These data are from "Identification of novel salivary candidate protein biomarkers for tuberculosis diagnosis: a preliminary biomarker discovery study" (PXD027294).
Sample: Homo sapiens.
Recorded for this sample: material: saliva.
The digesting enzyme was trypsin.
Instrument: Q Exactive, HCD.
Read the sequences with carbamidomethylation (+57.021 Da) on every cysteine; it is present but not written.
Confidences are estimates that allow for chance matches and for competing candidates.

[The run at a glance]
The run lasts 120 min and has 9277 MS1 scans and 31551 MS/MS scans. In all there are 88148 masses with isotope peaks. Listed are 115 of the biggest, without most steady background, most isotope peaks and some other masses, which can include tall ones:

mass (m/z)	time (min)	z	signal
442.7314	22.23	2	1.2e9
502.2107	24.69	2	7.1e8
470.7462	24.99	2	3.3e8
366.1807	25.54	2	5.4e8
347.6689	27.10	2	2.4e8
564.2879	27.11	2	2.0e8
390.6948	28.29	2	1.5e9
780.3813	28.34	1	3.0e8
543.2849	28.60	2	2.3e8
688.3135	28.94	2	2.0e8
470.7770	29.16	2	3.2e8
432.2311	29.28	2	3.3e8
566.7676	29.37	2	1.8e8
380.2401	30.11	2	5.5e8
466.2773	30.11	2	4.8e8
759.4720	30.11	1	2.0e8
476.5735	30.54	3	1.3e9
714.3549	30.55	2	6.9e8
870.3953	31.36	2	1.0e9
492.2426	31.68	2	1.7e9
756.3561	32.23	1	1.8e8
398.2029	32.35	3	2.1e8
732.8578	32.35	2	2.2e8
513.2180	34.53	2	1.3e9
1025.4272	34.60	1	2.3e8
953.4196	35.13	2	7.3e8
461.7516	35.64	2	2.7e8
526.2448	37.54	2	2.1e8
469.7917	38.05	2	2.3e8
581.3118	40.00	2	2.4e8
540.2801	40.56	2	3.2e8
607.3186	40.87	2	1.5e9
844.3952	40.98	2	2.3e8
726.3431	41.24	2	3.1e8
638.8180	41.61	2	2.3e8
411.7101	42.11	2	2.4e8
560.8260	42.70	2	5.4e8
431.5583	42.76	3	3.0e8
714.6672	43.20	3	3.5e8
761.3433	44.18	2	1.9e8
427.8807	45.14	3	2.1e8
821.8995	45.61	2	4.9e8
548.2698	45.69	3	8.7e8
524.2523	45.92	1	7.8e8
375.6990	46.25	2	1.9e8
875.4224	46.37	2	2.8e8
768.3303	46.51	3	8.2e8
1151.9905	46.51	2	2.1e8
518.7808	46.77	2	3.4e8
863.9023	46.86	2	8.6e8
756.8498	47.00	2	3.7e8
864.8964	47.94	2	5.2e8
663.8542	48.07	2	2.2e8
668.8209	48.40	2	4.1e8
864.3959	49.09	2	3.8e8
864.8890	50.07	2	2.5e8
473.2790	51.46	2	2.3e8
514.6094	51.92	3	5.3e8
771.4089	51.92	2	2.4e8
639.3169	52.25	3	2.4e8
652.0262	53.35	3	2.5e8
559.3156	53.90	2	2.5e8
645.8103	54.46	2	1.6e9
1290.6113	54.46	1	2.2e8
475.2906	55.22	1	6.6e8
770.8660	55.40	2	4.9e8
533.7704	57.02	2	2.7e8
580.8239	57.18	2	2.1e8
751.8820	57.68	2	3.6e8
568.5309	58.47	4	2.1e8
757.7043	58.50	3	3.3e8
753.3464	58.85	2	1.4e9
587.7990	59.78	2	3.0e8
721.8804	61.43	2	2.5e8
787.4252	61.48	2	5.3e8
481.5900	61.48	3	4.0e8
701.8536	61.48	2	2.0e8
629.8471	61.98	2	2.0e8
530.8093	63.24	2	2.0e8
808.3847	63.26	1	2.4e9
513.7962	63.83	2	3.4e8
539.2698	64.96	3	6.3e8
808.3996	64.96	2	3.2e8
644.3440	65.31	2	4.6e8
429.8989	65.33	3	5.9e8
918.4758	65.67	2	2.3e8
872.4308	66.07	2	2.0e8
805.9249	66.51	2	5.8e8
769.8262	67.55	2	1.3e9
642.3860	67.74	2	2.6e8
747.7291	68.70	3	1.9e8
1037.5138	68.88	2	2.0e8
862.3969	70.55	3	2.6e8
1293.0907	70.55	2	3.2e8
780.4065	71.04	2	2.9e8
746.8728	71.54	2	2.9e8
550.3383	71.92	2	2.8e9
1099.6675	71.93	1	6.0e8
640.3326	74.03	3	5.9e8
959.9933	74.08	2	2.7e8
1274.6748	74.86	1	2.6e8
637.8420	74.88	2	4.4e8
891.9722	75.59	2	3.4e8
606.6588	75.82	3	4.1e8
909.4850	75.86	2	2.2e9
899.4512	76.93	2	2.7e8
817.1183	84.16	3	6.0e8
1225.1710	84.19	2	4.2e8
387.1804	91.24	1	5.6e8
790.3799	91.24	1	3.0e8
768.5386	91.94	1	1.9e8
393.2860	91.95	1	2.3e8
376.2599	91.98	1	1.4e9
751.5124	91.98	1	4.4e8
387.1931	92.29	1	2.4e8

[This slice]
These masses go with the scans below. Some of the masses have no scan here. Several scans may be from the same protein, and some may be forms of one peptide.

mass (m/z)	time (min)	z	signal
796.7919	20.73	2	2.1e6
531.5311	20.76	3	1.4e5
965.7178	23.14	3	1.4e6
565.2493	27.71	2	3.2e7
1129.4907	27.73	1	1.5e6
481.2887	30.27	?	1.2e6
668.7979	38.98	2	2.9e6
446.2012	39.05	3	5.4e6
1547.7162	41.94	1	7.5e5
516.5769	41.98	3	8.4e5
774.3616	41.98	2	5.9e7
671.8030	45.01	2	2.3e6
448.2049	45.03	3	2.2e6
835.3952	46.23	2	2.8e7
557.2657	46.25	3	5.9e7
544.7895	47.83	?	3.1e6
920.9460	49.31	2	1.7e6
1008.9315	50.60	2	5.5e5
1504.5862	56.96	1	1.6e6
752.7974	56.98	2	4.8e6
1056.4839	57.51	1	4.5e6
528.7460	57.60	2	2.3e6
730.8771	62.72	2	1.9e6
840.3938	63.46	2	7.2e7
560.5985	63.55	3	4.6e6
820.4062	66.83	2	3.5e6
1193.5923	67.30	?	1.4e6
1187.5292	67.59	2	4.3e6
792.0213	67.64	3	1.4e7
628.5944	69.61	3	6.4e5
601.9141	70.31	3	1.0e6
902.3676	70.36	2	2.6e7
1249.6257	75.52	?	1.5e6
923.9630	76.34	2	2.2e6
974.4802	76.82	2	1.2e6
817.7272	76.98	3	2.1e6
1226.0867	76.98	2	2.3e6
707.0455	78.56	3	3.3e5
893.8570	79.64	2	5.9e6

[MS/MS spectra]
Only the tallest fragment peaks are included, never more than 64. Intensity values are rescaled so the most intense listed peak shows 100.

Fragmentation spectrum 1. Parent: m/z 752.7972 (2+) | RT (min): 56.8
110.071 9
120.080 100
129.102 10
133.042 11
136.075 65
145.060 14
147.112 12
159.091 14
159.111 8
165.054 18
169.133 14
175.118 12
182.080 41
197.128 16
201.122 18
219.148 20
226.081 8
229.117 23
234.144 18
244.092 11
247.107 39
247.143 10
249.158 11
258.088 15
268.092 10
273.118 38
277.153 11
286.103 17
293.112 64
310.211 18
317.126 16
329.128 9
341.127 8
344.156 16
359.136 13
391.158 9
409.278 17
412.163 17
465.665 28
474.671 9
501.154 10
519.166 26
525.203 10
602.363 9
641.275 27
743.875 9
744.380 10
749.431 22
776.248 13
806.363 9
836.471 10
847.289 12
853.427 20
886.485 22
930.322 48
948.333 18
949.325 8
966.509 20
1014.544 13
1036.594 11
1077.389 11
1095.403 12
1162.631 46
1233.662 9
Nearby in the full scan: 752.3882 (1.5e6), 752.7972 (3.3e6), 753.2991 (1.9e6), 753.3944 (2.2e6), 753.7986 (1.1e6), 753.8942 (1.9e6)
Candidate peptides:
1. CPTCPCATFVEY 0.99
Fragment assignments:
120.080 → imm. F
133.042 → a1
136.075 → imm. Y
182.080 → y1
258.088 → b2
293.112 → y2-H2O
329.128 → internal PCA
341.127 → b3-H2O
359.136 → b3
501.154 → b4-H2O
519.166 → b4
776.248 → b6
847.289 → b7
930.322 → b8-H2O
948.333 → b8
1077.389 → b9-H2O
1095.403 → b9

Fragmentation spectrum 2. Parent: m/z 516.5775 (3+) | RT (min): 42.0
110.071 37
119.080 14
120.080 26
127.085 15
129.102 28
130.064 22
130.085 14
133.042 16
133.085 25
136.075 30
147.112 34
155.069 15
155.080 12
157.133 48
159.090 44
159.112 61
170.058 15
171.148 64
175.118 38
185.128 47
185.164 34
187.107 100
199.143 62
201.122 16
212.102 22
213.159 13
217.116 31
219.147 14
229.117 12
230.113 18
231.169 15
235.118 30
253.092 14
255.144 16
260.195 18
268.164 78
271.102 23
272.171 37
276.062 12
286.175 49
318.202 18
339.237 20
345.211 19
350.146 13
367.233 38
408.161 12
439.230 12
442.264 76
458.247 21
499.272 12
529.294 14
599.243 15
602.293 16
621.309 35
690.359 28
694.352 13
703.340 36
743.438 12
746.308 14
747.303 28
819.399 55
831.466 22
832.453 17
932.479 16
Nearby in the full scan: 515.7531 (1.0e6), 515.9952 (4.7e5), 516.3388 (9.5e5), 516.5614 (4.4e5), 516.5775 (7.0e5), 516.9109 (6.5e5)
Candidate peptides:
1. GATGGLCDLTCPPTK 0.90
Fragment assignments:
129.102 → y1-H2O
130.085 → y1-NH3
133.042 → imm. C(cam)
147.112 → y1
212.102 → b3-H2O
230.113 → b3
345.211 → y3
439.230 → b6-H2O
442.264 → y4
602.293 → y5
703.340 → y6

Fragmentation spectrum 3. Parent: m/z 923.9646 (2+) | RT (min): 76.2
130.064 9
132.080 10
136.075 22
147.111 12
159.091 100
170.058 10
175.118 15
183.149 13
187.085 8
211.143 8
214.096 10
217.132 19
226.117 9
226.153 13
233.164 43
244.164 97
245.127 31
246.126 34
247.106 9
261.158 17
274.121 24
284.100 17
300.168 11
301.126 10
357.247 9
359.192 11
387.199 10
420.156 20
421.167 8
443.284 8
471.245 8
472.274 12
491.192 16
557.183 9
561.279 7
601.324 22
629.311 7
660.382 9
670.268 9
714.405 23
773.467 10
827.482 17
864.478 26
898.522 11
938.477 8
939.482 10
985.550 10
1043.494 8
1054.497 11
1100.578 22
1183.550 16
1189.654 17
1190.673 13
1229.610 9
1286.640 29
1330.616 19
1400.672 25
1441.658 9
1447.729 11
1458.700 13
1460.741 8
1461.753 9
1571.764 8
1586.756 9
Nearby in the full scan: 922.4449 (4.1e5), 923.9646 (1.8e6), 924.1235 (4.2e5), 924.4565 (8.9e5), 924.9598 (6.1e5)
Candidate peptides:
1. FLWNGEDSALLELDPK 0.99
Fragment assignments:
147.111 → y1
159.091 → imm. W
226.153 → y2-H2O
233.164 → a2
244.164 → y2
261.158 → b2
300.168 → internal LW
301.126 → internal WN
359.192 → y3
471.245 → internal LELD
472.274 → y4
561.279 → b4
601.324 → y5
714.405 → y6
827.482 → y7
898.522 → y8
985.550 → y9
1100.578 → y10
1229.610 → y11
1286.640 → y12
1400.672 → y13
1586.756 → y14

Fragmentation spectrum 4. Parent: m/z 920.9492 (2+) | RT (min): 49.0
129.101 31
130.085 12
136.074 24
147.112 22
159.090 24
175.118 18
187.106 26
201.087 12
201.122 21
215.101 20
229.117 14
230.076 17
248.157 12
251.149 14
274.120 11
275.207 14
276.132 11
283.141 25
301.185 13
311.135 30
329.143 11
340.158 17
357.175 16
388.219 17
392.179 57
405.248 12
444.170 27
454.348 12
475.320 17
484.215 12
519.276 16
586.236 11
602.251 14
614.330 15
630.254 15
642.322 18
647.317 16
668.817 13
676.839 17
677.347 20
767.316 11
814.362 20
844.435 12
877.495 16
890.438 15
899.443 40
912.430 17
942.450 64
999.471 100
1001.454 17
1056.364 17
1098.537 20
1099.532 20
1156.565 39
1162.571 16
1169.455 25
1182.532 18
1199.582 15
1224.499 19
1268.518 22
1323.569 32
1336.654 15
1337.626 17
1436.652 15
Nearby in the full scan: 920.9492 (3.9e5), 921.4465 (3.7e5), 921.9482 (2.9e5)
Candidate peptides:
1. LYDLHGDCSYVLSK[Carbamyl]K 0.90
Fragment assignments:
129.101 → y1-H2O
130.085 → y1-NH3
136.074 → imm. Y
147.112 → y1
301.185 → y2-NH3
388.219 → y3-NH3
392.179 → b3
405.248 → y3
614.330 → a5
642.322 → b5
668.817 → y11^2
814.362 → b7
912.430 → precursor-NH3^2
1182.532 → y10-NH3
1199.582 → y10
1224.499 → b10
1323.569 → b11
1336.654 → y11
1436.652 → b12

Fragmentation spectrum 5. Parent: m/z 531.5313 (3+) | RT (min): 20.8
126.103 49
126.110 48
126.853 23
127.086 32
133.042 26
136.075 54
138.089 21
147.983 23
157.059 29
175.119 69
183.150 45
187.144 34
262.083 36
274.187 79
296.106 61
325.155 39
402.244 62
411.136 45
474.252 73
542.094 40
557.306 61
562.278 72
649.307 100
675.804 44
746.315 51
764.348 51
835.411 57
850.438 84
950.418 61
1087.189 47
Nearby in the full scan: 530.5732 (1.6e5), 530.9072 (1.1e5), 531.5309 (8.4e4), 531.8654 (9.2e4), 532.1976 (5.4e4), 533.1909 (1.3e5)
Candidate peptides:
1. CYSCEEDSCQVR 0.99
Fragment assignments:
133.042 → a1
136.075 → imm. Y
175.119 → y1
274.187 → y2
296.106 → a2
325.155 → y5^2
402.244 → y3
411.136 → b3
562.278 → y4
649.307 → y5
746.315 → y6-H2O
764.348 → y6

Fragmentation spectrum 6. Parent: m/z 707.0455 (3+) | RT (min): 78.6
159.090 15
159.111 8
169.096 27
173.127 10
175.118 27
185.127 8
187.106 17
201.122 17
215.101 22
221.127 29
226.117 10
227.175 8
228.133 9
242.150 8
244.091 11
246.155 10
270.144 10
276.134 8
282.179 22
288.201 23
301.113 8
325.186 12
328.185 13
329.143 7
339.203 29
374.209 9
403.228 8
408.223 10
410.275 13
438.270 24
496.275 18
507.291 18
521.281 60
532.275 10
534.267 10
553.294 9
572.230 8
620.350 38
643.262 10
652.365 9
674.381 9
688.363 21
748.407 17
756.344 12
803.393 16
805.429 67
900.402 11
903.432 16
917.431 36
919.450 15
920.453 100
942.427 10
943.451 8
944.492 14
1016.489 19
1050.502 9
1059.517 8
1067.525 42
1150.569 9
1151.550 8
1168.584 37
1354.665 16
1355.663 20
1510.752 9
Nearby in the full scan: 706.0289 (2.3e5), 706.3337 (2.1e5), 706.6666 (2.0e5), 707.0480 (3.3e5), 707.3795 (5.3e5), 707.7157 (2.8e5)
Candidate peptides:
1. VDIPALGVSVTFN[Deamidated]GQVFQAR 0.99
Fragment assignments:
169.096 → internal PA
173.127 → internal VT-CO
175.118 → y1
185.127 → internal AL
187.106 → a2
201.122 → internal VT
215.101 → b2
228.133 → internal QV
242.150 → internal ALG
246.155 → y2
276.134 → internal FQ
282.179 → internal IPA
301.113 → internal N[Deamidated]GQ
328.185 → b3
339.203 → internal PALG
374.209 → y3
438.270 → internal PALGV
496.275 → b5
521.281 → y4
534.267 → y9^2
620.350 → y5
748.407 → y6
805.429 → y7
903.432 → y8-NH3
920.453 → y8
944.492 → y18-NH3^2
1050.502 → y9-NH3
1067.525 → y9
1150.569 → y10-H2O
1151.550 → y10-NH3
1168.584 → y10
1354.665 → y12
1355.663 → y12 iso1
1510.752 → y14

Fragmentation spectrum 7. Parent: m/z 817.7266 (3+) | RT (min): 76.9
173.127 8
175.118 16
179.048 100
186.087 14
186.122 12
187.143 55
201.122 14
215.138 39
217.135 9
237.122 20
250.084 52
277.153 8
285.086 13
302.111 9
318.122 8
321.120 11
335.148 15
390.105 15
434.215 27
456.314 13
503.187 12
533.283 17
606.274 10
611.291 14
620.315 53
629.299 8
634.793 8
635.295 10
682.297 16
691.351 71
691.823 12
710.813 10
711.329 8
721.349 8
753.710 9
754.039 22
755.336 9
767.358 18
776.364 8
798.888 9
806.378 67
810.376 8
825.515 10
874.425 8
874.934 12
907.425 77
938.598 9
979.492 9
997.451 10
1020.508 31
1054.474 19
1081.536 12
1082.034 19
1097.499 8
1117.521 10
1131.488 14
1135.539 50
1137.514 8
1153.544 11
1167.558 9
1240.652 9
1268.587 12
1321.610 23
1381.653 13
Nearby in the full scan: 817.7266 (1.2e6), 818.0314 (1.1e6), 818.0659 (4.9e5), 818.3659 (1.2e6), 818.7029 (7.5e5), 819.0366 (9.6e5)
Candidate peptides:
1. TLLGPAFAECHALVDSTAYLAAC 0.90
Fragment assignments:
179.048 → y1
187.143 → a2
215.138 → b2
250.084 → y2
321.120 → y3
434.215 → y4
634.793 → b12^2
635.295 → b12^2 iso1
691.351 → b13^2
767.358 → y14-H2O^2
776.364 → y14^2
1268.587 → b12

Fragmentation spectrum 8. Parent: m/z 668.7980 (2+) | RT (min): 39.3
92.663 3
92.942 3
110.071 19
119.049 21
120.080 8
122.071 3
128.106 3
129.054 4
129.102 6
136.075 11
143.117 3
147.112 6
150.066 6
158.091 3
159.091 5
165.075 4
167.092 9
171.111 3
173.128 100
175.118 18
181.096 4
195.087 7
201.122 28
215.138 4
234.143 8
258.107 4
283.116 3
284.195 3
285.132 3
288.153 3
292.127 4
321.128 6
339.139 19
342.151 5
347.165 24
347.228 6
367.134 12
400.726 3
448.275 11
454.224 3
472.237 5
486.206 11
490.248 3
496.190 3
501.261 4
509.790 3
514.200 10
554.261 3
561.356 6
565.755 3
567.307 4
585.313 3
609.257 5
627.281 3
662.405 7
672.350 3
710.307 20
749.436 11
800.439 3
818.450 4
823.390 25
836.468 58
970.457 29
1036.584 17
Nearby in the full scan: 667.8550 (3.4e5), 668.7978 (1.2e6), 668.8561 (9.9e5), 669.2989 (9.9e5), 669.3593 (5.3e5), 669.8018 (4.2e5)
Candidate peptides:
1. GDGHFITFDGDR 0.99
Fragment assignments:
110.071 → imm. H
120.080 → imm. F
158.091 → y1-NH3
175.118 → y1
339.139 → a4
342.151 → internal GHF
347.165 → y3
367.134 → b4
486.206 → a5
496.190 → b5-H2O
514.200 → b5
554.261 → y9^2
609.257 → y5
627.281 → b6
710.307 → y6
823.390 → y7
970.457 → y8

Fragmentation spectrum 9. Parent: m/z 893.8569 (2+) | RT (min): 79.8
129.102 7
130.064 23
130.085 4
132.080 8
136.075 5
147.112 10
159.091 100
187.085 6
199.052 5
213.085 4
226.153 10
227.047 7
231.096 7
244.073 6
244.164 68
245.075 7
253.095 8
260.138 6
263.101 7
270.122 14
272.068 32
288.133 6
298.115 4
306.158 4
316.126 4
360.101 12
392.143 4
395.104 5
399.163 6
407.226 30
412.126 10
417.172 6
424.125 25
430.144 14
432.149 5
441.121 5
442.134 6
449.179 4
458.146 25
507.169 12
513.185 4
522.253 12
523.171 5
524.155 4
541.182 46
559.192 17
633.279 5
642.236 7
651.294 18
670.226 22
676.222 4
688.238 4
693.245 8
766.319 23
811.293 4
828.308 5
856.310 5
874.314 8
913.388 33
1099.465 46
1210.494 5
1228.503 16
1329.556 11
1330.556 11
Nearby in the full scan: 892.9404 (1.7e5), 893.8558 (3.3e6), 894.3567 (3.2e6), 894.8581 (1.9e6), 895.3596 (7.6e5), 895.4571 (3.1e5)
Candidate peptides:
1. CQ[Ammonia-loss]WTEWFDEDYPK 0.75
Fragment assignments:
129.102 → y1-H2O
130.085 → y1-NH3
136.075 → imm. Y
147.112 → y1
159.091 → imm. W
213.085 → internal TE-H2O
226.153 → y2-H2O
231.096 → internal TE
244.073 → a2
244.164 → y2
245.075 → internal DE
260.138 → internal WT-CO
263.101 → internal FD
270.122 → internal Q[Ammonia-loss]W-CO
272.068 → b2
288.133 → internal WT
298.115 → internal Q[Ammonia-loss]W
316.126 → internal EW
360.101 → internal DED
392.143 → internal FDE
399.163 → internal Q[Ammonia-loss]WT
407.226 → y3
417.172 → internal WTE
441.121 → b3-NH3
449.179 → internal WFD
458.146 → b3
507.169 → internal FDED
522.253 → y4
541.182 → b4-H2O
559.192 → b4
633.279 → y5-H2O
651.294 → y5
670.226 → b5-H2O
688.238 → b5
766.319 → y6
856.310 → b6-H2O
874.314 → b6
913.388 → y7
1099.465 → y8
1210.494 → y9-H2O
1228.503 → y9
1329.556 → y10
1330.556 → y10 iso1

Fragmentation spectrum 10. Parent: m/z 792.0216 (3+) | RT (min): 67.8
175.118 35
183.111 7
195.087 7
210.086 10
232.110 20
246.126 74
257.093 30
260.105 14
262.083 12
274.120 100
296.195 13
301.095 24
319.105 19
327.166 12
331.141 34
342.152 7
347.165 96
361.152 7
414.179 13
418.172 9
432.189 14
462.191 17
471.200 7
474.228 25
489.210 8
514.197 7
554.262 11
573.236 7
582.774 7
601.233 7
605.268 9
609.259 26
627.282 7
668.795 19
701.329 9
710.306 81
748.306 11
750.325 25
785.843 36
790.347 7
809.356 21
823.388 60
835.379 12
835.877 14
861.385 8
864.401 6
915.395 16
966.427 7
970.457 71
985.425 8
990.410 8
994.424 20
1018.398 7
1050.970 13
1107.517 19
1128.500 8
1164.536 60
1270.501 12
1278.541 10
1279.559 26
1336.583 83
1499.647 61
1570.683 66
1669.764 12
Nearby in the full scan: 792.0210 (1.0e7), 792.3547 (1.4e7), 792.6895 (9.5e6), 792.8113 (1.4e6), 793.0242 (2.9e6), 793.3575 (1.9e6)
Relative to scan 8, the neutral mass is about 1037.46 Da heavier. Shared peaks include that scan's y1, y3, y5, y6, y7, y8 and y9^2.
Candidate peptides:
1. LCLGTCVAYGDGHFITFDGDR 0.99
Fragment assignments:
175.118 → y1
195.087 → internal GH
232.110 → internal CV-CO
246.126 → a2
260.105 → internal CV
262.083 → internal TC
274.120 → b2
301.095 → internal GTC-H2O
319.105 → internal GTC
331.141 → internal CLG
342.152 → internal GHF
347.165 → y3
361.152 → internal TCV
418.172 → internal GTCV
432.189 → internal CLGT
462.191 → y4
554.262 → y9^2
582.774 → y10^2
609.259 → y5
668.795 → y12^2
710.306 → y6
750.325 → y13^2
785.843 → y14^2
823.388 → y7
835.379 → y15^2
835.877 → y15^2 iso1
915.395 → y16^2
970.457 → y8
985.425 → y18-H2O^2
994.424 → y18^2
1050.970 → y19^2
1107.517 → y9
1164.536 → y10
1279.559 → y11
1336.583 → y12
1499.647 → y13
1570.683 → y14
1669.764 → y15

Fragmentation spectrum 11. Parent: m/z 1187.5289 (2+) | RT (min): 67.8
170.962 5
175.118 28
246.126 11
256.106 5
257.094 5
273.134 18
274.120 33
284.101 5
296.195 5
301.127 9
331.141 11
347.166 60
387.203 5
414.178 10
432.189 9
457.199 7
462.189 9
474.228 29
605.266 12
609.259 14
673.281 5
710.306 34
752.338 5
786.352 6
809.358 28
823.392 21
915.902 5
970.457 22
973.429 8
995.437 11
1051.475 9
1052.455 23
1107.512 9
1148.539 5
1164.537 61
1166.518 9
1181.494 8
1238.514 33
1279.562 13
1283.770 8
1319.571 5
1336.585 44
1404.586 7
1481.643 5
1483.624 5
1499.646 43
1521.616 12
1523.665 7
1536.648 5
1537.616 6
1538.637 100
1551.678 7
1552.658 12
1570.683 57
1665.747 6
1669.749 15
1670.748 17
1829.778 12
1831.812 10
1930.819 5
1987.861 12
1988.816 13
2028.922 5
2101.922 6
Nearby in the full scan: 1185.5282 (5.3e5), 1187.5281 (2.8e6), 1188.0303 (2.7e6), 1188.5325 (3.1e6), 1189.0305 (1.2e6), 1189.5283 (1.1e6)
Same neutral mass as scan 10, at another charge and at about the same time. Shared peaks include that scan's y8, y9, y10, y11, y12, y13, y14 and y15.
Candidate peptides:
1. LCLGTCVAYGDGHFITFDGDR 0.99
Fragment assignments:
175.118 → y1
246.126 → a2
274.120 → b2
331.141 → internal CLG
347.166 → y3
387.203 → b3
432.189 → internal CLGT
462.189 → y4
609.259 → y5
710.306 → y6
786.352 → b7-H2O
823.392 → y7
970.457 → y8
1107.512 → y9
1164.537 → y10
1279.562 → y11
1336.585 → y12
1404.586 → b13
1481.643 → y13-H2O
1499.646 → y13
1552.658 → y14-H2O
1570.683 → y14
1669.749 → y15
1670.748 → y15 iso1
1829.778 → y16
1930.819 → y17
1987.861 → y18

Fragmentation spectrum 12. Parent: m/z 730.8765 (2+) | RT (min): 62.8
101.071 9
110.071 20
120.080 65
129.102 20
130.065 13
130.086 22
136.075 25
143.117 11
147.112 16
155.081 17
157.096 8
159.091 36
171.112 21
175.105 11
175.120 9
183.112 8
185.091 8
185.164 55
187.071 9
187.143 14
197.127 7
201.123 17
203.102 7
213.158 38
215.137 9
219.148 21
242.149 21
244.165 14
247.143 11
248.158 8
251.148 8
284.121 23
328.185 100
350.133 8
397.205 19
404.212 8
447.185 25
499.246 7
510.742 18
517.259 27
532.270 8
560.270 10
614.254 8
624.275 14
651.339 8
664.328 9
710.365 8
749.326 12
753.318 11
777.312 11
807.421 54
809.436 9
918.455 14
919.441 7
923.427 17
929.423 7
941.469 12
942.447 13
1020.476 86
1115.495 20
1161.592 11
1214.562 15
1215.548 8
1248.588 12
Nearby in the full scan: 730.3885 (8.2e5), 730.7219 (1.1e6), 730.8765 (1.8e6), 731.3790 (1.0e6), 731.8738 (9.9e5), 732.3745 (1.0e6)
Candidate peptides:
1. LVDLPGLEGCYPK 0.99
Fragment assignments:
129.102 → y1-H2O
130.086 → y1-NH3
136.075 → imm. Y
147.112 → y1
185.164 → a2
213.158 → b2
244.165 → y2
328.185 → b3
397.205 → internal PGLE
510.742 → y9^2
614.254 → internal PGLEGC
624.275 → y5
753.318 → y6
923.427 → y8
1020.476 → y9
1248.588 → y11

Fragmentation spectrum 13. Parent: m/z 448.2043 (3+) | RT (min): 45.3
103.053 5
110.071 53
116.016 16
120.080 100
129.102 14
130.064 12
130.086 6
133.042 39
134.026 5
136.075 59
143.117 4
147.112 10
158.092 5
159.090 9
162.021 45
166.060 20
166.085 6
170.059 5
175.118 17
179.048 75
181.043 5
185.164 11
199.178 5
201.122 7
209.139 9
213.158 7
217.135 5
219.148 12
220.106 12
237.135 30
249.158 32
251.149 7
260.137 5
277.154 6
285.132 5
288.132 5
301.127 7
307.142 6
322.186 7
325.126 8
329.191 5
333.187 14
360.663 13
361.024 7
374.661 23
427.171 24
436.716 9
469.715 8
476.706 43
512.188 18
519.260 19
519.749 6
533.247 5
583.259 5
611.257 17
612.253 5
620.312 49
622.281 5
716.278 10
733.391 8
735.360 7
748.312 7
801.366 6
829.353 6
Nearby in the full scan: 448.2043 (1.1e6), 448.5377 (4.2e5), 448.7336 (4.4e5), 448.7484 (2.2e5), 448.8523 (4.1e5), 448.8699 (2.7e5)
Candidate peptides:
1. VHCDVHFGLVC 0.99
Fragment assignments:
110.071 → imm. H
120.080 → imm. F
133.042 → imm. C(cam)
179.048 → y1
209.139 → a2
237.135 → b2
374.661 → b6^2
476.706 → b8^2
512.188 → b4
533.247 → b9^2
583.259 → a5
611.257 → b5
748.312 → b6

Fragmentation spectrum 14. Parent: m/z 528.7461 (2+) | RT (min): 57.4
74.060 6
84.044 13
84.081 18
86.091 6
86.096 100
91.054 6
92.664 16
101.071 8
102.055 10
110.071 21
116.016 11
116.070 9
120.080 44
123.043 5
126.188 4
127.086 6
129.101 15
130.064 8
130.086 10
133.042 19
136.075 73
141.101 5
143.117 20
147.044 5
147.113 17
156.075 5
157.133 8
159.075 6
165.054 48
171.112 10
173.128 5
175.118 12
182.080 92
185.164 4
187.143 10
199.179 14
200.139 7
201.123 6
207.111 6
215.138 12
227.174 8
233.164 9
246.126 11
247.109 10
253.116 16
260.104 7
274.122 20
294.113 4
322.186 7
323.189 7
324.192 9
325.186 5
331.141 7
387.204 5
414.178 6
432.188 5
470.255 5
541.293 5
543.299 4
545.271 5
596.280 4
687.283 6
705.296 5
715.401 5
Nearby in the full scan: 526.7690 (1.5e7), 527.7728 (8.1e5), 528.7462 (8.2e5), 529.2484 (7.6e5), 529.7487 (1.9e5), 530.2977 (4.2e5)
Against scan 10, this peptide measures about 1317.57 Da lighter. The peaks in common include that scan's b2. Shifted by that mass: that scan's y13 to 182.080 (y1 here), y14 to 253.116 (y2 here).
Candidate peptides:
1. LCLGTCVAY 0.99
Fragment assignments:
74.060 → imm. T
86.096 → imm. L/I
133.042 → imm. C(cam)
136.075 → imm. Y
182.080 → y1
246.126 → a2
253.116 → y2
274.122 → b2
331.141 → internal CLG
387.204 → b3
432.188 → internal CLGT
545.271 → b5
687.283 → b6-H2O
705.296 → b6

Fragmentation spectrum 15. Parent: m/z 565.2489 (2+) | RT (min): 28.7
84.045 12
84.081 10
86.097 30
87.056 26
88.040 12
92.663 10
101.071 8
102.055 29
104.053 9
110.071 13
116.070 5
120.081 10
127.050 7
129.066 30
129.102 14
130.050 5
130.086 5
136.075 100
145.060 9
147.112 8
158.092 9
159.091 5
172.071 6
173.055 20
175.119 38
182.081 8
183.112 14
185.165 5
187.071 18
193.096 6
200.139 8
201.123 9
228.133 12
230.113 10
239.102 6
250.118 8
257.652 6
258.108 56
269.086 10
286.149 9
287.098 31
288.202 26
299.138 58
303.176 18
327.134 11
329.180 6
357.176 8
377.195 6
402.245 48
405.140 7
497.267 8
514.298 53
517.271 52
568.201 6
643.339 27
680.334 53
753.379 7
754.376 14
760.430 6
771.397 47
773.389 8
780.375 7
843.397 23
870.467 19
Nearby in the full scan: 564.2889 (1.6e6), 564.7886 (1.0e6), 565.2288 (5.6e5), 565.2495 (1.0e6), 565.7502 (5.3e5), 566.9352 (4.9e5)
Candidate peptides:
1. DGNYYDVGAR 0.99
Fragment assignments:
87.056 → imm. N
88.040 → a1
136.075 → imm. Y
145.060 → a2
158.092 → y1-NH3
173.055 → b2
175.119 → y1
228.133 → internal VGA
269.086 → b3-H2O
286.149 → y3-NH3
287.098 → b3
303.176 → y3
402.245 → y4
517.271 → y5
680.334 → y6
843.397 → y7
Further peaks fit a co-eluting peptide: AGEVQEPELR (2+), giving b2 129.066, b3 258.108, y2 288.202, b4 357.176, y4 514.298, y5 643.339, y6 771.397, y7 870.467

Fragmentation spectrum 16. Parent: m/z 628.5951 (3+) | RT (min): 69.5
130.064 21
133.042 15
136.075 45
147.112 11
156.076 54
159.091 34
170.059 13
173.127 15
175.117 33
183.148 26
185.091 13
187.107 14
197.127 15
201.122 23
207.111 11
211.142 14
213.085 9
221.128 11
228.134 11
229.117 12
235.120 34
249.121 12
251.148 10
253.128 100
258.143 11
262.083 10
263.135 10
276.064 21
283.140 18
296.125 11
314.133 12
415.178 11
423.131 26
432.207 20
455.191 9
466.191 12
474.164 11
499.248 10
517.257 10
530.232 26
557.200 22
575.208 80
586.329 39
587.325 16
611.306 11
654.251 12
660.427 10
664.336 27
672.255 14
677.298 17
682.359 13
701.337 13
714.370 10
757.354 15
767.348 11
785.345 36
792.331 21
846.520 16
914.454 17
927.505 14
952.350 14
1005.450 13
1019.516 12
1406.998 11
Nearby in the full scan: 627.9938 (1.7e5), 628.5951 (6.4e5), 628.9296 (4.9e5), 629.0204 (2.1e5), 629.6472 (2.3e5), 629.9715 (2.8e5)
Candidate peptides:
1. TPDTCPLFCDFYNPH 0.98
Fragment assignments:
133.042 → imm. C(cam)
136.075 → imm. Y
156.076 → y1
253.128 → y2
296.125 → b3-H2O
314.133 → b3
415.178 → b4
423.131 → internal FCD
474.164 → internal PDTC
530.232 → y4
557.200 → b5-H2O
575.208 → b5
654.251 → b6-H2O
672.255 → b6
677.298 → y5
757.354 → a7
785.345 → b7
792.331 → y6
952.350 → y7

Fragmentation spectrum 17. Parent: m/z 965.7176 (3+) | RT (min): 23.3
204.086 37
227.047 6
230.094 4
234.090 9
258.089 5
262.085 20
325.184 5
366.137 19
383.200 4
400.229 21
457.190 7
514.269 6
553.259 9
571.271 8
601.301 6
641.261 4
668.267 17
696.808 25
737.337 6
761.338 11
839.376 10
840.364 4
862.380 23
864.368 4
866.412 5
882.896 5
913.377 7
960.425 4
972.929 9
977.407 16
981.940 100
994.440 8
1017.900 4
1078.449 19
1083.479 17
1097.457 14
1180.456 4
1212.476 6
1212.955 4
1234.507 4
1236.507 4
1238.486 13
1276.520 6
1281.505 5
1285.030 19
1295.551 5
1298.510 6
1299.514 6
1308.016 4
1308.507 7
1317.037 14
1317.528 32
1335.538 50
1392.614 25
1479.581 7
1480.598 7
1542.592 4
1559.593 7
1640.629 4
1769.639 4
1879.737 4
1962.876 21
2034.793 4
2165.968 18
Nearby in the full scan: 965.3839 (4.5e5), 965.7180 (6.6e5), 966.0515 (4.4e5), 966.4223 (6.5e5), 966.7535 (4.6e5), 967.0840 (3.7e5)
Candidate peptides:
1. TCPLNM[Oxidation]QHQECGSPCTDTCSNPQR selected as M+1 0.90
Fragment assignments:
234.090 → a2
262.085 → b2
325.184 → internal PLN
383.200 → y3-NH3
400.229 → y3
514.269 → y4
601.301 → y5
668.267 → y11^2
737.337 → internal PLNM[Oxidation]QH
761.338 → y6
862.380 → y7
977.407 → y8
1078.449 → y9
1238.486 → y10
1285.030 → y22-CH4SO^2
1308.016 → y22-H2O^2
1308.507 → y22-NH3^2
1317.037 → y22^2
1317.528 → y11-H2O
1335.538 → y11
1479.581 → y13
1542.592 → b13-NH3
1559.593 → b13

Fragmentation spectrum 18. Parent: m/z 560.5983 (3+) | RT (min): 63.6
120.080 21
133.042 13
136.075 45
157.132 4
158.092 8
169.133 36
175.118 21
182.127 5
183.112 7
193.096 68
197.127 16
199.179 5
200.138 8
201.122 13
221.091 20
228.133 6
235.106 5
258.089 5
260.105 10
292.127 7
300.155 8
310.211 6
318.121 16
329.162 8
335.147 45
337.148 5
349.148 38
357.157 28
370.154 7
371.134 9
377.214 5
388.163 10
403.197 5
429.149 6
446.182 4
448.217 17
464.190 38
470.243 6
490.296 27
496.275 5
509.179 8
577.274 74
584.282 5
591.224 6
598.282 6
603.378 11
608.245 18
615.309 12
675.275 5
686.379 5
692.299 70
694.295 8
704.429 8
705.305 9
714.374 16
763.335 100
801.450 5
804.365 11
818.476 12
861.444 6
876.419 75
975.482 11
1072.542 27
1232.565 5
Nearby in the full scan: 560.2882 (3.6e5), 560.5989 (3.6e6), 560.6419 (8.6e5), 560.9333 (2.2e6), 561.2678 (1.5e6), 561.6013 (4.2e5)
Candidate peptides:
1. GYQVCPVLADIECR 0.99
Fragment assignments:
133.042 → imm. C(cam)
136.075 → imm. Y
158.092 → y1-NH3
169.133 → internal PV-CO
175.118 → y1
193.096 → a2
197.127 → internal PV
200.138 → internal QV-CO
221.091 → b2
228.133 → internal QV
258.089 → internal CP
260.105 → internal VC
292.127 → internal YQ
300.155 → internal LAD
310.211 → internal PVL
318.121 → y2-NH3
335.147 → y2
349.148 → b3
357.157 → internal VCP
388.163 → internal QVC
446.182 → y3-H2O
448.217 → b4
464.190 → y3
470.243 → internal CPVL
496.275 → internal PVLAD
577.274 → y4
591.224 → b5-NH3
608.245 → b5
675.275 → y5-NH3
692.299 → y5
705.305 → b6
763.335 → y6
804.365 → b7
876.419 → y7
975.482 → y8
1072.542 → y9
1232.565 → y10
Further peaks fit a co-eluting peptide: KGTDVNVFNTILTTR (3+), giving y3 377.214, y4 490.296, y5 603.378, b6 615.309, y6 704.429, b7 714.374, b8 861.444

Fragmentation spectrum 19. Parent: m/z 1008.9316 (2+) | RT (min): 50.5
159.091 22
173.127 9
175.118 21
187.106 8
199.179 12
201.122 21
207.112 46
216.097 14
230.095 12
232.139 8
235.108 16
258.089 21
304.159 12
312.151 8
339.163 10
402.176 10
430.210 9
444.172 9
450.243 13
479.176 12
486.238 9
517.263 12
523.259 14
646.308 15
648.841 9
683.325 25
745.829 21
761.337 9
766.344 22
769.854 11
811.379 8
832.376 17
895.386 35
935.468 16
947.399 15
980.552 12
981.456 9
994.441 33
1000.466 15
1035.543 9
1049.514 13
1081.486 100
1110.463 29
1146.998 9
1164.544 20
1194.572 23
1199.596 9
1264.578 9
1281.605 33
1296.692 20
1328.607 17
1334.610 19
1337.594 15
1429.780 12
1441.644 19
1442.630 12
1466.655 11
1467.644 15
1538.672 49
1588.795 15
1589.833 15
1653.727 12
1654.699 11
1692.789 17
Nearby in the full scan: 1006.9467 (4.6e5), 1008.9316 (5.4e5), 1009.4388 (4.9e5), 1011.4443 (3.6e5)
Candidate peptides:
1. SFEDPCSLSVENENYAR 0.99
Fragment assignments:
173.127 → internal SL-CO
175.118 → y1
187.106 → internal SV
201.122 → internal SL
207.112 → a2
230.095 → internal PC-CO
235.108 → b2
258.089 → internal PC
479.176 → b4
523.259 → y4
761.337 → y13-NH3^2
766.344 → y6
769.854 → y13^2
895.386 → y7
994.441 → y8
1081.486 → y9
1194.572 → y10
1264.578 → y11-NH3
1281.605 → y11
1441.644 → y12
1538.672 → y13
1653.727 → y14

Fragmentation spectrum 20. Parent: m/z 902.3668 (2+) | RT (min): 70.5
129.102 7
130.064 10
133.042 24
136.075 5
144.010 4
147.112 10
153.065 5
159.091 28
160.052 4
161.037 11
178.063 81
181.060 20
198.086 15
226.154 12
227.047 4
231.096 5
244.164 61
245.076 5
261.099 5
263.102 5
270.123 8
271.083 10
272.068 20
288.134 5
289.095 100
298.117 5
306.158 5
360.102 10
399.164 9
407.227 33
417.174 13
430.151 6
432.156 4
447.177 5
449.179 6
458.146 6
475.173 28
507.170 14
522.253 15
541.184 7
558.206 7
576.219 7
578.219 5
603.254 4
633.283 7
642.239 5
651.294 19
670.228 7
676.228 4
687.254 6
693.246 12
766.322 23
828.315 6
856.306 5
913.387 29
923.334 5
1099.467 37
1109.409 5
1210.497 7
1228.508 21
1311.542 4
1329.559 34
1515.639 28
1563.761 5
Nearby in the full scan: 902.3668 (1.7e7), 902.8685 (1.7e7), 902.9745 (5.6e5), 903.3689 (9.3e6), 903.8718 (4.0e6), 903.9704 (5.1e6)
Candidate peptides:
1. CQWTEWFDEDYPK 0.99
Fragment assignments:
129.102 → y1-H2O
133.042 → a1
136.075 → imm. Y
147.112 → y1
159.091 → imm. W
226.154 → y2-H2O
231.096 → internal TE
244.164 → y2
245.076 → internal DE
261.099 → a2
263.102 → internal FD
270.123 → internal WT-H2O
271.083 → b2-H2O
272.068 → b2-NH3
288.134 → internal WT
289.095 → b2
360.102 → internal DED
399.164 → internal WTE-H2O
407.227 → y3
417.174 → internal WTE
447.177 → a3
449.179 → internal WFD
458.146 → b3-NH3
475.173 → b3
507.170 → internal FDED
522.253 → y4
558.206 → b4-H2O
576.219 → b4
578.219 → internal EWFD
603.254 → internal WTEW
633.283 → y5-H2O
651.294 → y5
687.254 → b5-H2O
766.322 → y6
913.387 → y7
1099.467 → y8
1210.497 → y9-H2O
1228.508 → y9
1311.542 → y10-H2O
1329.559 → y10
1515.639 → y11

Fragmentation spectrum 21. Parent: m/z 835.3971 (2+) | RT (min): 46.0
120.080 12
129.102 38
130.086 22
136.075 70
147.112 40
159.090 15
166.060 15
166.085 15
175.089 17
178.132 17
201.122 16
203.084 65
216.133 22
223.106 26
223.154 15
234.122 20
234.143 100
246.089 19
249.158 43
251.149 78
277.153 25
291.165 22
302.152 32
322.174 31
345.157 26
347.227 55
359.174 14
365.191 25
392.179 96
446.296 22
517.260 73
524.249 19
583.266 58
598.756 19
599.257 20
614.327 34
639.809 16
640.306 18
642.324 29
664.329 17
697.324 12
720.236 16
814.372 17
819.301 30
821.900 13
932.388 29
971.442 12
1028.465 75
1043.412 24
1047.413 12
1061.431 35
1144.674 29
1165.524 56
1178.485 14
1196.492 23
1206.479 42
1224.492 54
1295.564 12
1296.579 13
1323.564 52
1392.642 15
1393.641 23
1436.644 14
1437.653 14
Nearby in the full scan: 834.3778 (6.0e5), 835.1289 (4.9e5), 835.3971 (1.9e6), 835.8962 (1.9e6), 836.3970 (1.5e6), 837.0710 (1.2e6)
Compared with scan 4, this peptide measures about 171.10 Da lighter. Shared peaks include that scan's b3, b5, b7, b10, b11, b12 and y1. Moved by the same mass, divided by the ion's charge: scan 4's y3 to 234.143 (y2 here), y10 to 1028.465 (y9 here), y11 to 1165.524 (y10 here), y11^2 to 583.266 (y10^2 here).
Candidate peptides:
1. LYDLHGDCSYVLSK 0.99
Fragment assignments:
129.102 → y1-H2O
130.086 → y1-NH3
136.075 → imm. Y
147.112 → y1
201.122 → internal LS
216.133 → y2-H2O
223.154 → internal LH-CO
234.143 → y2
249.158 → a2
251.149 → internal LH
277.153 → b2
347.227 → y3
392.179 → b3
446.296 → y4
583.266 → y10^2
614.327 → a5
639.809 → y11^2
640.306 → y11^2 iso1
642.324 → b5
697.324 → y12^2
814.372 → b7
971.442 → y8
1028.465 → y9
1043.412 → b9-H2O
1061.431 → b9
1165.524 → y10
1196.492 → a10
1206.479 → b10-H2O
1224.492 → b10
1295.564 → a11
1323.564 → b11
1393.641 → y12
1436.644 → b12
1437.653 → b12 iso1

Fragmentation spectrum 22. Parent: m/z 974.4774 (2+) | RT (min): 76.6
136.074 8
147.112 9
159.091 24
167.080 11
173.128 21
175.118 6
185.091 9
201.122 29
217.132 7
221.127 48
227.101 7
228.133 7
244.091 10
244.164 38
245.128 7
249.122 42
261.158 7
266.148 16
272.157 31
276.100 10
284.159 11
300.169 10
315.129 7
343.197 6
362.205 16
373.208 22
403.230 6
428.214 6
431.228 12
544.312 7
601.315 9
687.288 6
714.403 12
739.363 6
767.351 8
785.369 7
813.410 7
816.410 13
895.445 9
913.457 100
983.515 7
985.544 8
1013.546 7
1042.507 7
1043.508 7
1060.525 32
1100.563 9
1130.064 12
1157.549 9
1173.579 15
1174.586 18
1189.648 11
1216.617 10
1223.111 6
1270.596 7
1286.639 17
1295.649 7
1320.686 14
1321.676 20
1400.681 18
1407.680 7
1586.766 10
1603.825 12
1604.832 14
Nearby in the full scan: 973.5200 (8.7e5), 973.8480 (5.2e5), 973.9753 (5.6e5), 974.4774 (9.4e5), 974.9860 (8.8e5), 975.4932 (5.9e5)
Against scan 3, the neutral mass is about 101.03 Da heavier. The peaks in common include scan 3's y1, y2, y5, y6, y9, y12, y13 and y14.
Candidate peptides:
1. TFLWNGEDSALLELDPK 0.90
Fragment assignments:
147.112 → y1
159.091 → imm. W
221.127 → a2
244.164 → y2
249.122 → b2
272.157 → internal SAL
362.205 → b3
601.315 → y5
714.403 → y6
785.369 → y14-NH3^2
985.544 → y9
1286.639 → y12
1400.681 → y13
1586.766 → y14

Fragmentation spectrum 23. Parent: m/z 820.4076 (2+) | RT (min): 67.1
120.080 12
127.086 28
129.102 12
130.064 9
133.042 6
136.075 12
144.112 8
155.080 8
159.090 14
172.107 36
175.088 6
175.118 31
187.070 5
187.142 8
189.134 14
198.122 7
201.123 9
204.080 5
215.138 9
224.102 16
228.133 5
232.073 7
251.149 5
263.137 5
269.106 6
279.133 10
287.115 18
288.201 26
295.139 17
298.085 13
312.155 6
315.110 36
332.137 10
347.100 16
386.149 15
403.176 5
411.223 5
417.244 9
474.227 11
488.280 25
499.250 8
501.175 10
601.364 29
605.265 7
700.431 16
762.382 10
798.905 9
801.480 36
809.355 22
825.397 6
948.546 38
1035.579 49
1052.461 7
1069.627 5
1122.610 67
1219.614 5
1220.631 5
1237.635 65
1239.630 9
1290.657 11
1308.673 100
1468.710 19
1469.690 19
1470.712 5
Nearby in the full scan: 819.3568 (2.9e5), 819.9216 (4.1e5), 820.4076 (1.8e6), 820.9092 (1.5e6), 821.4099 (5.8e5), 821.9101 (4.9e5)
Candidate peptides:
1. K[Carbamyl]CADSSFTVLAELR 0.45
2. [Carbamyl]-KCADSSFTVLAELR 0.45
Fragment assignments (top candidate):
120.080 → imm. F
133.042 → imm. C(cam)
144.112 → a1
175.118 → y1
187.070 → internal AD
201.123 → internal TV
204.080 → internal CA-CO
232.073 → internal CA
288.201 → y2
315.110 → b2-NH3
332.137 → b2
347.100 → internal CAD
386.149 → b3-NH3
403.176 → b3
417.244 → y3
488.280 → y4
501.175 → b4-NH3
601.364 → y5
700.431 → y6
801.480 → y7
948.546 → y8
1035.579 → y9
1122.610 → y10
1237.635 → y11
1290.657 → y12-H2O
1308.673 → y12
1468.710 → y13

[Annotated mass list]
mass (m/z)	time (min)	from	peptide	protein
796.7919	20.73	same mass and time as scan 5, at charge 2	CYSCEEDSCQVR	MUC5B
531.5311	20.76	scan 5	CYSCEEDSCQVR	MUC5B
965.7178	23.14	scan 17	TCPLNM[Oxidation]QHQECGSPCTDTCSNPQR selected as M+1	MUC5B
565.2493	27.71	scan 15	DGNYYDVGAR	MUC5B
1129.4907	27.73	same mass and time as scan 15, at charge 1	DGNYYDVGAR	MUC5B
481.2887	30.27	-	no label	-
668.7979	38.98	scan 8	GDGHFITFDGDR	MUC5B
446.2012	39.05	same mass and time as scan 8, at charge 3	GDGHFITFDGDR	MUC5B
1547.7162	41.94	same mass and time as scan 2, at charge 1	GATGGLCDLTCPPTK	MUC5B
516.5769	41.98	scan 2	GATGGLCDLTCPPTK	MUC5B
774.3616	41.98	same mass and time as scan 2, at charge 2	GATGGLCDLTCPPTK	MUC5B
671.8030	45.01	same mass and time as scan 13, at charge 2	VHCDVHFGLVC	MUC5B
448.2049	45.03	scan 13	VHCDVHFGLVC	MUC5B
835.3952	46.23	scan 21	LYDLHGDCSYVLSK	MUC5B
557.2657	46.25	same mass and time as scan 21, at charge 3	LYDLHGDCSYVLSK	MUC5B
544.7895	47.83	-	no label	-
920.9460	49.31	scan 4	LYDLHGDCSYVLSK[Carbamyl]K	MUC5B
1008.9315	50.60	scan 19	SFEDPCSLSVENENYAR	MUC5B
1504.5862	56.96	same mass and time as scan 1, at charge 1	CPTCPCATFVEY	MUC5B
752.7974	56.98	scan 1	CPTCPCATFVEY	MUC5B
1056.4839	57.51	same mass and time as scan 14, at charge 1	LCLGTCVAY	MUC5B
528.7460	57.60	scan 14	LCLGTCVAY	MUC5B
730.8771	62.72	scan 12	LVDLPGLEGCYPK	MUC5B
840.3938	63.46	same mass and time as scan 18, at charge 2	GYQVCPVLADIECR	MUC5B
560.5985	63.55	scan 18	GYQVCPVLADIECR	MUC5B
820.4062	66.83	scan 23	K[Carbamyl]CADSSFTVLAELR (site uncertain)	MUC5B
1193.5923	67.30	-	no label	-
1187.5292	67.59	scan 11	LCLGTCVAYGDGHFITFDGDR	MUC5B
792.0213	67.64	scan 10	LCLGTCVAYGDGHFITFDGDR	MUC5B
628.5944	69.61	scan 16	TPDTCPLFCDFYNPH	MUC5B
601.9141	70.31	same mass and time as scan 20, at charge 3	CQWTEWFDEDYPK	MUC5B
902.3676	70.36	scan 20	CQWTEWFDEDYPK	MUC5B
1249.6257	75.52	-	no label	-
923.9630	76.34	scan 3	FLWNGEDSALLELDPK	MUC5B
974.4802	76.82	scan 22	TFLWNGEDSALLELDPK	MUC5B
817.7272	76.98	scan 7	TLLGPAFAECHALVDSTAYLAAC	MUC5B
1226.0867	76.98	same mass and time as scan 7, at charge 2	TLLGPAFAECHALVDSTAYLAAC	MUC5B
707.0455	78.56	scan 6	VDIPALGVSVTFN[Deamidated]GQVFQAR	MUC5B
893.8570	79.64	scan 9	CQ[Ammonia-loss]WTEWFDEDYPK (uncertain)	MUC5B, if the peptide is right

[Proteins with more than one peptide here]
- Scans 1, 2, 3, 4, 5, 6, 7, 8, 10, 11, 12, 13, 14, 15, 16, 17, 18, 19, 20, 21, 22 and 23: 21 peptides of Mucin-5B (MUC5B, Q9HC84). These scans cover residues 182-198, 265-287, 294-305, 328-351, 440-467, 603-619, 890-910, 1147-1161, 1187-1199, 1224-1233, 1368-1381, 1507-1519, 1566-1576, 5188-5207, 5349-5363 and 5650-5661 of its 5762 residues. Scan 9 may belong here too.